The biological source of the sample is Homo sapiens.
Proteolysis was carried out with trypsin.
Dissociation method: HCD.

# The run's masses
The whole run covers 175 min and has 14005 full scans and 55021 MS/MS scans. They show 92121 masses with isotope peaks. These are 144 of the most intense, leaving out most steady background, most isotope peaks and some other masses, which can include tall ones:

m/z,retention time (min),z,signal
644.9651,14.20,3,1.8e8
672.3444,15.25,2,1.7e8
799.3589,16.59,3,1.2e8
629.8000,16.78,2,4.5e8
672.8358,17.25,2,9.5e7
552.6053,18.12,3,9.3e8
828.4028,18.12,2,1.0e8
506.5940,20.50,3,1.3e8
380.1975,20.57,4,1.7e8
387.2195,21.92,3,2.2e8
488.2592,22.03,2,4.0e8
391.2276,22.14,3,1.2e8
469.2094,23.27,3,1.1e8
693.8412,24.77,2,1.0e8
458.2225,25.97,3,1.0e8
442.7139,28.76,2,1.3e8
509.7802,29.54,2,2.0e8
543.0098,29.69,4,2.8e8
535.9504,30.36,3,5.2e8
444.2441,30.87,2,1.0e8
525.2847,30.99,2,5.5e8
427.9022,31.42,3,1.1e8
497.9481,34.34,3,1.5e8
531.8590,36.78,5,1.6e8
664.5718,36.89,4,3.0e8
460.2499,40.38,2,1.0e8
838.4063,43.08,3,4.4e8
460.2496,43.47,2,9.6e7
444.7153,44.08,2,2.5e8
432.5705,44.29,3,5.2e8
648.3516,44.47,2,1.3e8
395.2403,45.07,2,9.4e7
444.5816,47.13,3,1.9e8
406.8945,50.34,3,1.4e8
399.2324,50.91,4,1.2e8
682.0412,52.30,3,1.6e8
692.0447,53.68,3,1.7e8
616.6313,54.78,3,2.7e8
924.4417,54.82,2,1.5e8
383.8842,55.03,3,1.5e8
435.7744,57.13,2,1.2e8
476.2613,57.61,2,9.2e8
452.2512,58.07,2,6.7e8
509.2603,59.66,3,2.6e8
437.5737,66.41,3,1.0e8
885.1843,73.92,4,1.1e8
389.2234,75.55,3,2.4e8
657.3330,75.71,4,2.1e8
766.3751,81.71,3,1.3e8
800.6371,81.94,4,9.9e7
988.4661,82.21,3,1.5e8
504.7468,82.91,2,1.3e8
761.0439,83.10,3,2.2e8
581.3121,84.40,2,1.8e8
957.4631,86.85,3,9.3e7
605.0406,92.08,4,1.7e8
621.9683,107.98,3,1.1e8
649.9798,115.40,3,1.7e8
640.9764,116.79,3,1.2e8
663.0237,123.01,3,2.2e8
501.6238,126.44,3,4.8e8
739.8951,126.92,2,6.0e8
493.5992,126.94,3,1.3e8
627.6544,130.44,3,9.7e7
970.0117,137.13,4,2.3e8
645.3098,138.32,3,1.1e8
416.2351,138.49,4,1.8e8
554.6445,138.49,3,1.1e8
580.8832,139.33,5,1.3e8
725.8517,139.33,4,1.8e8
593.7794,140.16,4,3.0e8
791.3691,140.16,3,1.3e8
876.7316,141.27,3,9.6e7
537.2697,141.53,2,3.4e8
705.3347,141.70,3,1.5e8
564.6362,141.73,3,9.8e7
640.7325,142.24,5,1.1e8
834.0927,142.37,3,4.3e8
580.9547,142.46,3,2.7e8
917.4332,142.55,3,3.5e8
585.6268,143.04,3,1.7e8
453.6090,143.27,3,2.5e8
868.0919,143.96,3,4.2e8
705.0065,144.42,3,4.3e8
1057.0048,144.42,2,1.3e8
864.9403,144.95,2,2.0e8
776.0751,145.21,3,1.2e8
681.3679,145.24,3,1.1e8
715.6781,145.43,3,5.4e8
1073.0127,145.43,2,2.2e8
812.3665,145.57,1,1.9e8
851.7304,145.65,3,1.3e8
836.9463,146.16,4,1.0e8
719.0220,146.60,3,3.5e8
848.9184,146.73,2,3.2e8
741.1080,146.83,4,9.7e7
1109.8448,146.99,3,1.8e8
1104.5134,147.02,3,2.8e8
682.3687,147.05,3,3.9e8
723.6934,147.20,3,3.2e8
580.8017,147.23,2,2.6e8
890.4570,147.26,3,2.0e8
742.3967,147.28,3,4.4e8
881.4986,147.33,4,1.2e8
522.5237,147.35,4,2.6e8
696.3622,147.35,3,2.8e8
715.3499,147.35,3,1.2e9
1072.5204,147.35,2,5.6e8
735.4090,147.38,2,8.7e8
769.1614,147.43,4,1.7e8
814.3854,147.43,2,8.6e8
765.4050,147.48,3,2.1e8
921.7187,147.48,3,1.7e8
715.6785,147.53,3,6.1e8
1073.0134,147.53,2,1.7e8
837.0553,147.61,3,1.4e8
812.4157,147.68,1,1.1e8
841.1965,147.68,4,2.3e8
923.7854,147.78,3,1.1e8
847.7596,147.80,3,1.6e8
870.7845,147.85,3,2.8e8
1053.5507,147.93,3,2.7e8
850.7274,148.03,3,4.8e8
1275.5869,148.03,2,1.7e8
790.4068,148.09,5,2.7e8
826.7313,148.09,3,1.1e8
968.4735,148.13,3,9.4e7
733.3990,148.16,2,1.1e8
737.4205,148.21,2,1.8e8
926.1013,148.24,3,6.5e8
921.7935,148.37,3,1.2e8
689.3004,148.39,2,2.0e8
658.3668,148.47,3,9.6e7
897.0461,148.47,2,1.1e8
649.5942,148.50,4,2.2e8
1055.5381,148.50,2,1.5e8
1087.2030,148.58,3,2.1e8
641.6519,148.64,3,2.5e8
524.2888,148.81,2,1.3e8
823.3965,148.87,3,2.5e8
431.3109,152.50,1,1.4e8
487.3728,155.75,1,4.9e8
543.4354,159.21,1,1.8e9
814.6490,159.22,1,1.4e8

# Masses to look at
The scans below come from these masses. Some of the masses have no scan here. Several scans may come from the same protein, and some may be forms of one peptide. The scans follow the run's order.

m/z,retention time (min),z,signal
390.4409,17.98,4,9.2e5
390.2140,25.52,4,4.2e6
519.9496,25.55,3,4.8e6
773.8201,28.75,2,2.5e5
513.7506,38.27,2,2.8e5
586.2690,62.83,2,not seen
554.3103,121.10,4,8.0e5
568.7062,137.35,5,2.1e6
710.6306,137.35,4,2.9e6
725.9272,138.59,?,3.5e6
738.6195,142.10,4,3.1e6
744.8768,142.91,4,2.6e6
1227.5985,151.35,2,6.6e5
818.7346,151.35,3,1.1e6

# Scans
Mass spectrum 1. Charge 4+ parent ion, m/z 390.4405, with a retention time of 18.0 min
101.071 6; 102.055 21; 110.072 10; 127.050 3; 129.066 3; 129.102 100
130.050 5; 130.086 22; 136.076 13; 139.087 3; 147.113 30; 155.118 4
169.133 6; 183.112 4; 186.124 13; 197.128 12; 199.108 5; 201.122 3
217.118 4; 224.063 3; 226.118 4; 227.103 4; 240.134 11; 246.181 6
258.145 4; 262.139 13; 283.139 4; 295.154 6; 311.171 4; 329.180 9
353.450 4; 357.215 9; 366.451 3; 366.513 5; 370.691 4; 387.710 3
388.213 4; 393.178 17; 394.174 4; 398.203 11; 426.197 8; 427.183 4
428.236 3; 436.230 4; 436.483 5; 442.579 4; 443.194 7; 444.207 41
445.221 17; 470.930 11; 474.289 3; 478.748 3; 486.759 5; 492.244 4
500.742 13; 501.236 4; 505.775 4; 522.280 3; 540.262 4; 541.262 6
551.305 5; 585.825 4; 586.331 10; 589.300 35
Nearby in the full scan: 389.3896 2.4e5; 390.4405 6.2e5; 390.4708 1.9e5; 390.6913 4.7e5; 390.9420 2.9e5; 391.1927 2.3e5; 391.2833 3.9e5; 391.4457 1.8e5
Best candidate: KEADPEDGKPVMDK
How sure: firm
Could also be: -
Protein: Isoform 5 of Calpastatin (CAST, P20810-5) (or a close relative)
Peak annotations:
147.113: y(1)
262.139: y(2)
393.178: y(3)
492.244: y(4)
589.300: y(5)
295.154: y(5)²⁺
387.710: y(7)²⁺
445.221: y(8)²⁺
258.145: b(2)
329.180: b(3)
444.207: b(4)
541.262: b(5)
129.102: y(1)-H2O
130.086: y(1)-NH3
500.742: y(9)-H2O²⁺
501.236: y(9)-NH3²⁺
240.134: b(2)-H2O
311.171: b(3)-H2O
426.197: b(4)-H2O
427.183: b(4)-NH3
169.133: int(PV-CO)
186.124: int(GK)
197.128: int(PV)
199.108: int(PE-CO)
227.103: int(PE)
398.203: int(DGKP)
443.194: int(PVMD)
102.055: imm E

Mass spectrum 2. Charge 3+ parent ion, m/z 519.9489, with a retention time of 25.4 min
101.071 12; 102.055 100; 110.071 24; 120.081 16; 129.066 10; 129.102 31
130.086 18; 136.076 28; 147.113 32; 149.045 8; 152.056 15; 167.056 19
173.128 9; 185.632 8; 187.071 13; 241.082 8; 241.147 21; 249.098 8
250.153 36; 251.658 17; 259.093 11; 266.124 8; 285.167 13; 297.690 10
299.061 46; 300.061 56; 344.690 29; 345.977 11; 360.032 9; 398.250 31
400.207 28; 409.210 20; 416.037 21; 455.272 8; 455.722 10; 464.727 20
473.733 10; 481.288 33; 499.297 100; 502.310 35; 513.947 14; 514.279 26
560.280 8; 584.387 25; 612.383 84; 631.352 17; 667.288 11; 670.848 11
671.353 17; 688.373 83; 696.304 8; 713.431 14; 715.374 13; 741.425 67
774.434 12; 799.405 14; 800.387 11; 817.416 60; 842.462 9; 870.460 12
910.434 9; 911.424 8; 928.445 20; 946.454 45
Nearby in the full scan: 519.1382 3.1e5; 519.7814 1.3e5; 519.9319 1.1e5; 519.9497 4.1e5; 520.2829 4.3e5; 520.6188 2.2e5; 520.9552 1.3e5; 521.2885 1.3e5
Best candidate: RQITIEEGEQRAK
How sure: firm
Could also be: -
Protein: Ras-related protein Rab-6B (RAB6B, Q9NRW1)
Peak annotations:
147.113: y(1)
502.310: y(4)
251.658: y(4)²⁺
631.352: y(5)
688.373: y(6)
344.690: y(6)²⁺
817.416: y(7)
409.210: y(7)²⁺
946.454: y(8)
473.733: y(8)²⁺
285.167: b(2)
398.250: b(3)
499.297: b(4)
250.153: b(4)²⁺
612.383: b(5)
741.425: b(6)
870.460: b(7)
670.848: b(11)²⁺
129.102: y(1)-H2O
130.086: y(1)-NH3
671.353: y(6)-NH3
799.405: y(7)-H2O
800.387: y(7)-NH3
400.207: y(7)-H2O²⁺
928.445: y(8)-H2O
464.727: y(8)-H2O²⁺
481.288: b(4)-H2O
241.147: b(4)-H2O²⁺
297.690: b(5)-H2O²⁺
584.387: a(5)
713.431: a(6)
513.947: precursor-H2O³⁺
514.279: precursor-NH3³⁺
187.071: int(EG)
241.082: int(EE-H2O)
259.093: int(EE)
101.071: imm Q
102.055: imm E

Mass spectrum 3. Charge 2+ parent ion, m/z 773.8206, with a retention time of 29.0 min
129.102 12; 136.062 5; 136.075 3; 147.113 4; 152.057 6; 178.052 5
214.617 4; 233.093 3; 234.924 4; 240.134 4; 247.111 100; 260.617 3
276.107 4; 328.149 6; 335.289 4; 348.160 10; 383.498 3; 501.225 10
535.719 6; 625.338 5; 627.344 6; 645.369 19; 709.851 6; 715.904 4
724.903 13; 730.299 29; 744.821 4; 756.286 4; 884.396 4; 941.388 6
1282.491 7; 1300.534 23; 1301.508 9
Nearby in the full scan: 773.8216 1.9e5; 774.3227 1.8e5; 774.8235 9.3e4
Best candidate: KEQDGGDPNEETPM
How sure: good
Could also be: -
Protein: P2Y purinoceptor 12 (P2RY12, Q9H244)
Peak annotations:
247.111: y(2)
348.160: y(3)
501.225: b(4)
730.299: b(7)
941.388: b(9)
535.719: b(10)²⁺
1300.534: b(12)
240.134: b(2)-H2O
328.149: int(ETP)

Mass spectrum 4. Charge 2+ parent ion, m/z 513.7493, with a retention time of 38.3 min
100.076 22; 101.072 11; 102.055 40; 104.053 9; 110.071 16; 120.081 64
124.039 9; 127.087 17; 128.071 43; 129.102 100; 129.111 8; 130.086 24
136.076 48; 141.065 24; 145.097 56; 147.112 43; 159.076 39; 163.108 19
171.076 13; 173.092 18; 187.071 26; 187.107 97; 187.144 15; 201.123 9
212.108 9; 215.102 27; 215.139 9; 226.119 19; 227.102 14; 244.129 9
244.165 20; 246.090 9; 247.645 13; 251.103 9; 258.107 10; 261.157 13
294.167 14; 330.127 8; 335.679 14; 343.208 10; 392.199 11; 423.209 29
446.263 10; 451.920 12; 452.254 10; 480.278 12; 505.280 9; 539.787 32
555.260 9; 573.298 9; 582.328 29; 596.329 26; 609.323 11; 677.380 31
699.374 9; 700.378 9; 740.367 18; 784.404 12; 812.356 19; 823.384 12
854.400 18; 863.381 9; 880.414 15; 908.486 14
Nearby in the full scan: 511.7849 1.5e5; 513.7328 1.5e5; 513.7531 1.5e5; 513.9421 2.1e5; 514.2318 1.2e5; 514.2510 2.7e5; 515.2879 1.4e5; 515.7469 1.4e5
Best candidate: ATNMEYAVK
How sure: good
Could also be: -
Protein: Ribosomal protein S6 kinase alpha-1 (RPS6KA1, Q15418)
Peak annotations:
147.112: y(1)
480.278: y(4)
609.323: y(5)
740.367: y(6)
854.400: y(7)
173.092: b(2)
129.102: y(1)-H2O
130.086: y(1)-NH3
145.097: a(2)
102.055: imm E
104.053: imm M
136.076: imm Y

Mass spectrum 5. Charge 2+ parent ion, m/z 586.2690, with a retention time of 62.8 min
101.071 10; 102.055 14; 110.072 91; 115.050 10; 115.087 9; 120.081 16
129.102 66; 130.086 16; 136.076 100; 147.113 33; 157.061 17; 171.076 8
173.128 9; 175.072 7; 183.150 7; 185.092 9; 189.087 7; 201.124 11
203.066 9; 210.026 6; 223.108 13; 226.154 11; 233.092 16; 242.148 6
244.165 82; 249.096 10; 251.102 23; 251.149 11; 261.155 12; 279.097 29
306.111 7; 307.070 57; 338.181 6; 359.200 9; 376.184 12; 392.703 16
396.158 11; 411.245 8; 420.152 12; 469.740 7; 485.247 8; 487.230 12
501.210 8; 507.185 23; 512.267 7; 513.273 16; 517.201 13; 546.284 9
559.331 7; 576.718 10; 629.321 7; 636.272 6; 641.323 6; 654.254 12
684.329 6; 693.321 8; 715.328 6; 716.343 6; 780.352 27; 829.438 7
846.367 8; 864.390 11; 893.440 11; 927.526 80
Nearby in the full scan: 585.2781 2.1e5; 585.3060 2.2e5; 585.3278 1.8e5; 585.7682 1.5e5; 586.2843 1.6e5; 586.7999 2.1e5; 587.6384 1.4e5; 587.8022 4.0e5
Best candidate: YDISM(ox)AVDNK
How sure: firm
Could also be: -
Protein: Adenylate kinase isoenzyme 5 (AK5, Q9Y6K8)
Peak annotations:
147.113: y(1)
261.155: y(2)
376.184: y(3)
546.284: y(5)
693.321: y(6)
780.352: y(7)
893.440: y(8)
279.097: b(2)
129.102: y(1)-H2O
130.086: y(1)-NH3
629.321: y(6)-CH4SO
829.438: y(8)-CH4SO
251.102: a(2)
306.111: int(SM(ox)A)
136.076: imm Y

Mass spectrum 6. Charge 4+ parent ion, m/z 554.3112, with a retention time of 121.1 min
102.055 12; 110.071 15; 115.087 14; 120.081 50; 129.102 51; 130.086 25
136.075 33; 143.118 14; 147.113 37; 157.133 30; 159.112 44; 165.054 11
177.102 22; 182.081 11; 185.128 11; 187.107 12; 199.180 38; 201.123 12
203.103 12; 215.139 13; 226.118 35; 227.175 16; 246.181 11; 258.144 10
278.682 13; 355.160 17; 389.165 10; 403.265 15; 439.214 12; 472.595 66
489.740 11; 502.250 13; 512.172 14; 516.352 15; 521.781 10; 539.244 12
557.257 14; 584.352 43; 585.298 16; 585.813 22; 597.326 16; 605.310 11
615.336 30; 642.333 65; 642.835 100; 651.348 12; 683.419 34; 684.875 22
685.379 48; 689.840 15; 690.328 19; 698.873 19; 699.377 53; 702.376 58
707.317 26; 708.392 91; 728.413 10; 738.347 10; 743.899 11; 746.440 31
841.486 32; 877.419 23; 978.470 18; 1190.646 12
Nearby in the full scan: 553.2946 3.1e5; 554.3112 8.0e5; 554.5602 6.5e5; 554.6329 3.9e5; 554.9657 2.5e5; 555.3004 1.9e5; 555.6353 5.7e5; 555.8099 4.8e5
Best candidate: IITTGELAPQETTITEIKQK
How sure: good
Could also be: -
Protein: Adenylate kinase isoenzyme 5 (AK5, Q9Y6K8)
Peak annotations:
147.113: y(1)
403.265: y(3)
516.352: y(4)
746.440: y(6)
1190.646: y(10)
708.392: y(12)²⁺
472.595: y(12)³⁺
743.899: y(13)²⁺
227.175: b(2)
615.336: b(6)
728.413: b(7)
129.102: y(1)-H2O
130.086: y(1)-NH3
258.144: y(2)-NH3
651.348: y(11)-NH3²⁺
699.377: y(12)-H2O²⁺
597.326: b(6)-H2O
199.180: a(2)
355.160: int(PQE)
389.165: int(TTGE)
557.257: int(PQETT)
102.055: imm E
Probable co-eluting peptide: NIRTVVTGIEM(ox)FHK, charge 3, m/z 554.30; its peaks: b(5) 584.352, b(6) 683.419, y(5) 707.317, b(8) 841.486, y(7) 877.419, y(8) 978.470

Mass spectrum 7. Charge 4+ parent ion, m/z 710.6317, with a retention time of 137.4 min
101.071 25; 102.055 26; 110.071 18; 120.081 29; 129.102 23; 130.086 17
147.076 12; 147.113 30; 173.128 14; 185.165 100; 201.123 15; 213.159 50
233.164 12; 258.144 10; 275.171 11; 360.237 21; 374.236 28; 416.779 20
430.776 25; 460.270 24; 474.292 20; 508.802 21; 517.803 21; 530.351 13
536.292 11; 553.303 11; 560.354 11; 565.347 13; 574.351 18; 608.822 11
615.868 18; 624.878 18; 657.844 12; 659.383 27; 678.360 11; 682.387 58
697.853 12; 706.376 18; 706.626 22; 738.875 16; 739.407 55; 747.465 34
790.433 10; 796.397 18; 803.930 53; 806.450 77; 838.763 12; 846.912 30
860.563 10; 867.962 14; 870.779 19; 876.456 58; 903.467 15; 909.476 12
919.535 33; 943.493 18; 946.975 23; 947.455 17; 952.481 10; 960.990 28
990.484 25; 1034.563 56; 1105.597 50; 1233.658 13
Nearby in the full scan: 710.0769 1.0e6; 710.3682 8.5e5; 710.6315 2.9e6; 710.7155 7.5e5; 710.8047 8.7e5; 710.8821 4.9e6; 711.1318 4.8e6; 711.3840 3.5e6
Best candidate: LVIQRHLSSLTDNEQADIFERVQK
How sure: firm
Could also be: -
Protein: TBC1 domain family member 4 (TBC1D4, O60343)
Peak annotations:
147.113: y(1)
275.171: y(2)
374.236: y(3)
659.383: y(5)
806.450: y(6)
919.535: y(7)
460.270: y(7)²⁺
1034.563: y(8)
1105.597: y(9)
553.303: y(9)²⁺
1233.658: y(10)
738.875: y(12)²⁺
846.912: y(14)²⁺
946.975: y(16)²⁺
990.484: y(17)²⁺
838.763: y(21)³⁺
876.456: y(22)³⁺
909.476: y(23)³⁺
213.159: b(2)
747.465: b(6)
430.776: b(7)²⁺
474.292: b(8)²⁺
517.803: b(9)²⁺
574.351: b(10)²⁺
624.878: b(11)²⁺
682.387: b(12)²⁺
739.407: b(13)²⁺
803.930: b(14)²⁺
536.292: b(14)³⁺
867.962: b(15)²⁺
960.990: b(17)²⁺
129.102: y(1)-H2O
130.086: y(1)-NH3
258.144: y(2)-NH3
608.822: y(10)-NH3²⁺
508.802: b(9)-H2O²⁺
565.347: b(10)-H2O²⁺
615.868: b(11)-H2O²⁺
952.481: b(17)-NH3²⁺
185.165: a(2)
706.376: precursor-NH3⁴⁺
173.128: int(LS-CO)
201.123: int(LS)
101.071: imm Q
102.055: imm E
110.071: imm H
120.081: imm F
706.626: precursor-NH3⁴⁺ iso1

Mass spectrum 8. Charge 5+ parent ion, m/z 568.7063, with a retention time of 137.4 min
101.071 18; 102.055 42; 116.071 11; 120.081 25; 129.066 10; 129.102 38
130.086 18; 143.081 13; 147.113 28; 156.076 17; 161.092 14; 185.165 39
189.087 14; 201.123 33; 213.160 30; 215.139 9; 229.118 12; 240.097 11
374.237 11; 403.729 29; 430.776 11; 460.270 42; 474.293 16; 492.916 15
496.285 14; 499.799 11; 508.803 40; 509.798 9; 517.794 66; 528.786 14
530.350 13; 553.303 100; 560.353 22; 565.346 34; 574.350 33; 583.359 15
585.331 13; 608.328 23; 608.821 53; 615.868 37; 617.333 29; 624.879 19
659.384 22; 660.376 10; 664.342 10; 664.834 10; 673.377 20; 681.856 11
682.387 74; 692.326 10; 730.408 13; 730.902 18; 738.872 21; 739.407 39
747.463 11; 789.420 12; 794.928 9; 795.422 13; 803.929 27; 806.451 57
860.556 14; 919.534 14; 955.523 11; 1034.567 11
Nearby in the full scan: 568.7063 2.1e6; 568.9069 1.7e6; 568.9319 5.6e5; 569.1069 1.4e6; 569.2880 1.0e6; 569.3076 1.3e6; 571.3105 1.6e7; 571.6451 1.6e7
The same neutral mass as scan 7, at another charge and at about the same time. The peaks in common include that scan's y(3), y(5), y(6), y(7), y(7)²⁺, y(8), y(9)²⁺ and y(12)²⁺.
Best candidate: LVIQRHLSSLTDNEQADIFERVQK
How sure: firm
Could also be: -
Protein: TBC1 domain family member 4 (TBC1D4, O60343)
Peak annotations:
147.113: y(1)
374.237: y(3)
659.384: y(5)
806.451: y(6)
403.729: y(6)²⁺
919.534: y(7)
460.270: y(7)²⁺
1034.567: y(8)
553.303: y(9)²⁺
617.333: y(10)²⁺
681.856: y(11)²⁺
738.872: y(12)²⁺
492.916: y(12)³⁺
213.160: b(2)
747.463: b(6)
860.556: b(7)
430.776: b(7)²⁺
474.293: b(8)²⁺
574.350: b(10)²⁺
624.879: b(11)²⁺
682.387: b(12)²⁺
739.407: b(13)²⁺
803.929: b(14)²⁺
129.102: y(1)-H2O
130.086: y(1)-NH3
789.420: y(6)-NH3
608.328: y(10)-H2O²⁺
608.821: y(10)-NH3²⁺
508.803: b(9)-H2O²⁺
565.346: b(10)-H2O²⁺
615.868: b(11)-H2O²⁺
673.377: b(12)-H2O²⁺
730.408: b(13)-H2O²⁺
730.902: b(13)-NH3²⁺
794.928: b(14)-H2O²⁺
795.422: b(14)-NH3²⁺
185.165: a(2)
201.123: int(LS)
215.139: int(LT)
229.118: int(DI)
101.071: imm Q
102.055: imm E
120.081: imm F

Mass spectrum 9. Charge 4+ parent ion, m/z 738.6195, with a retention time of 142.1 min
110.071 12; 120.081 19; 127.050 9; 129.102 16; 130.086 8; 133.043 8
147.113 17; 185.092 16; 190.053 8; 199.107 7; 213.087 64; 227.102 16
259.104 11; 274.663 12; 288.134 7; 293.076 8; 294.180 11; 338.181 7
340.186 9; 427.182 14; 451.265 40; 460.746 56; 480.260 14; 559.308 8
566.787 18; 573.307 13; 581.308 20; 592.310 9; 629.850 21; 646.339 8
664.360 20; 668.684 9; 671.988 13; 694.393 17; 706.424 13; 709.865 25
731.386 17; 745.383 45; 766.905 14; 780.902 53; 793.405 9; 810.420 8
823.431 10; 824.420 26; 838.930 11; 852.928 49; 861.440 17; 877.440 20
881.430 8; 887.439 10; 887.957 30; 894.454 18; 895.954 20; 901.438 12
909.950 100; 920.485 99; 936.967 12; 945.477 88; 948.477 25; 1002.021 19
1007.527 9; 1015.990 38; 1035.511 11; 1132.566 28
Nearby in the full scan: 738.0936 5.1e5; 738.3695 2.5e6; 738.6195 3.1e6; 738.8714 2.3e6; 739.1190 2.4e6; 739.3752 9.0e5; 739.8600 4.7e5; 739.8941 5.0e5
Best candidate: VVERTRTATMLC(cam)AASGNPDPEITWFK as its M+1 isotope
How sure: firm
Could also be: -
Protein: Receptor-type tyrosine-protein phosphatase S (PTPRS, Q13332) (or a close relative)
Peak annotations:
147.113: y(1)
294.180: y(2)
480.260: y(3)
581.308: y(4)
694.393: y(5)
823.431: y(6)
920.485: y(7)
460.746: y(7)²⁺
1035.511: y(8)
1132.566: y(9)
566.787: y(9)²⁺
573.307: b(10)²⁺
629.850: b(11)²⁺
709.865: b(12)²⁺
745.383: b(13)²⁺
780.902: b(14)²⁺
824.420: b(15)²⁺
852.928: b(16)²⁺
909.950: b(17)²⁺
1015.990: b(19)²⁺
129.102: y(1)-H2O
130.086: y(1)-NH3
901.438: b(17)-NH3²⁺
185.092: int(PD-CO)
199.107: int(PE-CO)
213.087: int(PD)
227.102: int(PE)
259.104: int(SGN)
288.134: int(TW)
340.186: int(PEI)
120.081: imm F
133.043: imm C(cam)

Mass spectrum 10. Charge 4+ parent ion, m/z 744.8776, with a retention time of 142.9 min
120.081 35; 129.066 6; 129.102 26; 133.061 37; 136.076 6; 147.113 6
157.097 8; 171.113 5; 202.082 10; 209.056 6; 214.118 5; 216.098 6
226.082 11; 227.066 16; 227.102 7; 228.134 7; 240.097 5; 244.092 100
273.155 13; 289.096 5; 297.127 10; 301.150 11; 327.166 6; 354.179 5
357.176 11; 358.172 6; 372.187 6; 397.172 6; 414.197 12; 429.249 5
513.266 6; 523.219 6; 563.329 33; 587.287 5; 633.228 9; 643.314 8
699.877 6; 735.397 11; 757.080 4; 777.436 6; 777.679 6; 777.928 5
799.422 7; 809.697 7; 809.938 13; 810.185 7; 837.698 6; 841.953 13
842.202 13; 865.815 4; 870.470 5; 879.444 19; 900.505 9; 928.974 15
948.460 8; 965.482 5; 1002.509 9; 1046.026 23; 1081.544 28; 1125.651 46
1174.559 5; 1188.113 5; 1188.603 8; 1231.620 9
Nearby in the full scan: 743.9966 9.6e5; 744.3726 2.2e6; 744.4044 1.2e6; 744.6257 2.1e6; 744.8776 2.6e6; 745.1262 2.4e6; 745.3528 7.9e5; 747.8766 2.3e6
Best candidate: DQIGVSGGVASFVC(cam)QATGDPKPRVTWNK as its M+2 isotope
How sure: firm
Could also be: -
Protein: Receptor-type tyrosine-protein phosphatase S (PTPRS, Q13332)
Peak annotations:
147.113: y(1)
900.505: y(7)
1125.651: y(9)
563.329: y(9)²⁺
699.877: y(12)²⁺
735.397: y(13)²⁺
799.422: y(14)²⁺
879.444: y(15)²⁺
928.974: y(16)²⁺
1002.509: y(17)²⁺
1046.026: y(18)²⁺
1081.544: y(19)²⁺
1231.620: y(23)²⁺
244.092: b(2)
357.176: b(3)
414.197: b(4)
513.266: b(5)
129.102: y(1)-H2O
226.082: b(2)-H2O
227.066: b(2)-NH3
397.172: b(4)-NH3
216.098: a(2)
157.097: int(GV)
171.113: int(IG)
202.082: int(SGG)
214.118: int(GGV)
228.134: int(GVA)
289.096: int(C(cam)Q)
301.150: int(QAT)
358.172: int(QATG)
120.081: imm F

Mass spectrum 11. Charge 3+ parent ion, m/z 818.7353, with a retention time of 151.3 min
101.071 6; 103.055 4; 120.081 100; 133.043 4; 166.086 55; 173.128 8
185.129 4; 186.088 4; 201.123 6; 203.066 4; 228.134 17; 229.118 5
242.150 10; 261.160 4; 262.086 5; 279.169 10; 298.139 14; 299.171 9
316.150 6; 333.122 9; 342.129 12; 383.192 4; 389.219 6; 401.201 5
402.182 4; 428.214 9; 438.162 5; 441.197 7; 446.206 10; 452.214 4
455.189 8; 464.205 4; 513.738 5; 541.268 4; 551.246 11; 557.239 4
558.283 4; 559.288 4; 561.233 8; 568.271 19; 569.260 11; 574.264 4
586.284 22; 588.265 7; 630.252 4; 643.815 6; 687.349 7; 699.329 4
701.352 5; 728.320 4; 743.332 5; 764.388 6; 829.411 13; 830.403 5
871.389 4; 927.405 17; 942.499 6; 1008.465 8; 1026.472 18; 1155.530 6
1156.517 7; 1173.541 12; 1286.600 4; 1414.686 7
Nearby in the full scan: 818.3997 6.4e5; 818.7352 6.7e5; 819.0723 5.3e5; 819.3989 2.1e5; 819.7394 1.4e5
Best candidate: INAEGTPEDVFLQLC(cam)TAIDSIF as its M+1 isotope
How sure: good
Could also be: -
Protein: Adenylate kinase isoenzyme 5 (AK5, Q9Y6K8)
Peak annotations:
166.086: y(1)
279.169: y(2)
228.134: b(2)
299.171: b(3)
428.214: b(4)
586.284: b(6)
927.405: b(9)
1026.472: b(10)
1173.541: b(11)
1414.686: b(13)
261.160: y(2)-H2O
568.271: b(6)-H2O
569.260: b(6)-NH3
1008.465: b(10)-H2O
1155.530: b(11)-H2O
1156.517: b(11)-NH3
173.128: int(SI-CO)
185.129: int(AI)
186.088: int(NA)
201.123: int(SI)
203.066: int(DS)
229.118: int(ID)
242.150: int(LQ)
262.086: int(C(cam)T)
298.139: int(IDS-H2O)
316.150: int(IDS)
333.122: int(C(cam)TA)
342.129: int(PED)
389.219: int(FLQ)
401.201: int(TAID)
402.182: int(QLC(cam))
441.197: int(PEDV)
446.206: int(LC(cam)TA)
588.265: int(PEDVF)
701.352: int(PEDVFL)
101.071: imm Q
120.081: imm F
133.043: imm C(cam)

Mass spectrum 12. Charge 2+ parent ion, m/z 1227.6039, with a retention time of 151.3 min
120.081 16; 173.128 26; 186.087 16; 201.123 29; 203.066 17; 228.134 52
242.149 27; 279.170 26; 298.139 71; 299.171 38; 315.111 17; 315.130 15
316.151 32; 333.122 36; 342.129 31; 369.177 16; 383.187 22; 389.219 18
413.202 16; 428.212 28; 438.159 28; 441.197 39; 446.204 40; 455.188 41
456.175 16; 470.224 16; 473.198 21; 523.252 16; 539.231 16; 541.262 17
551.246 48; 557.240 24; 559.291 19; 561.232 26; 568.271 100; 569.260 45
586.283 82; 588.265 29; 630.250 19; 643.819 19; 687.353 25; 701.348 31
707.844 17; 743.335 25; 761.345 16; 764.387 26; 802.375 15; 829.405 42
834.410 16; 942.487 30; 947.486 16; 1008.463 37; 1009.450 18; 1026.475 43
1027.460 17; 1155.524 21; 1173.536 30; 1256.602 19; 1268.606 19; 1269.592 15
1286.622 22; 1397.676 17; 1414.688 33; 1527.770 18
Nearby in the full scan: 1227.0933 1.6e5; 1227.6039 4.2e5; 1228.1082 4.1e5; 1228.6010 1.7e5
Best candidate: INAEGTPEDVFLQLC(cam)TAIDSIF as its M+1 isotope
How sure: good
Could also be: -
Protein: Adenylate kinase isoenzyme 5 (AK5, Q9Y6K8)
Peak annotations:
279.170: y(2)
228.134: b(2)
299.171: b(3)
428.212: b(4)
586.283: b(6)
1026.475: b(10)
1173.536: b(11)
1286.622: b(12)
1414.688: b(13)
1527.770: b(14)
568.271: b(6)-H2O
569.260: b(6)-NH3
1008.463: b(10)-H2O
1009.450: b(10)-NH3
1155.524: b(11)-H2O
1268.606: b(12)-H2O
1269.592: b(12)-NH3
298.139: int(IDS-H2O)
315.111: int(C(cam)TA-H2O)
315.130: int(NAE)
316.151: int(IDS)
333.122: int(C(cam)TA)
342.129: int(PED)
389.219: int(FLQ)
441.197: int(PEDV)
446.204: int(LC(cam)TA)
588.265: int(PEDVF)
701.348: int(PEDVFL)
120.081: imm F

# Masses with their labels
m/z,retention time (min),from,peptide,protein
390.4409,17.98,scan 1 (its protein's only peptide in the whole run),KEADPEDGKPVMDK,CAST (or a close relative) (rests on one peptide)
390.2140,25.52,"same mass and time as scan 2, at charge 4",RQITIEEGEQRAK,RAB6B
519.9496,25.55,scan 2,RQITIEEGEQRAK,RAB6B
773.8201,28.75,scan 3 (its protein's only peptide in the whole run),KEQDGGDPNEETPM,P2RY12 (rests on one peptide)
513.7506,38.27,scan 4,ATNMEYAVK,RPS6KA1
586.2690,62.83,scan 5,YDISM(ox)AVDNK,AK5
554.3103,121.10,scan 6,IITTGELAPQETTITEIKQK,AK5
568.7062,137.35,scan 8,LVIQRHLSSLTDNEQADIFERVQK,TBC1D4
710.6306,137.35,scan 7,LVIQRHLSSLTDNEQADIFERVQK,TBC1D4
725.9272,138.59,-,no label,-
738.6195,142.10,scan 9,VVERTRTATMLC(cam)AASGNPDPEITWFK as its M+1 isotope,PTPRS (or a close relative)
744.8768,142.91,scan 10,DQIGVSGGVASFVC(cam)QATGDPKPRVTWNK as its M+2 isotope,PTPRS
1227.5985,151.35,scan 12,INAEGTPEDVFLQLC(cam)TAIDSIF as its M+1 isotope,AK5
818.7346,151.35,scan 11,INAEGTPEDVFLQLC(cam)TAIDSIF as its M+1 isotope,AK5

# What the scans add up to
- Scans 5, 6, 11 and 12: 3 peptides of Adenylate kinase isoenzyme 5 (AK5, Q9Y6K8). These scans cover residues 186-205, 309-318 and 541-562 of its 562 residues.
- Scans 9 and 10: 2 peptides of Receptor-type tyrosine-protein phosphatase S (PTPRS, Q13332). These scans cover residues 41-68 and 145-170 of its 1948 residues. 1 of the peptides could also come from a close relative.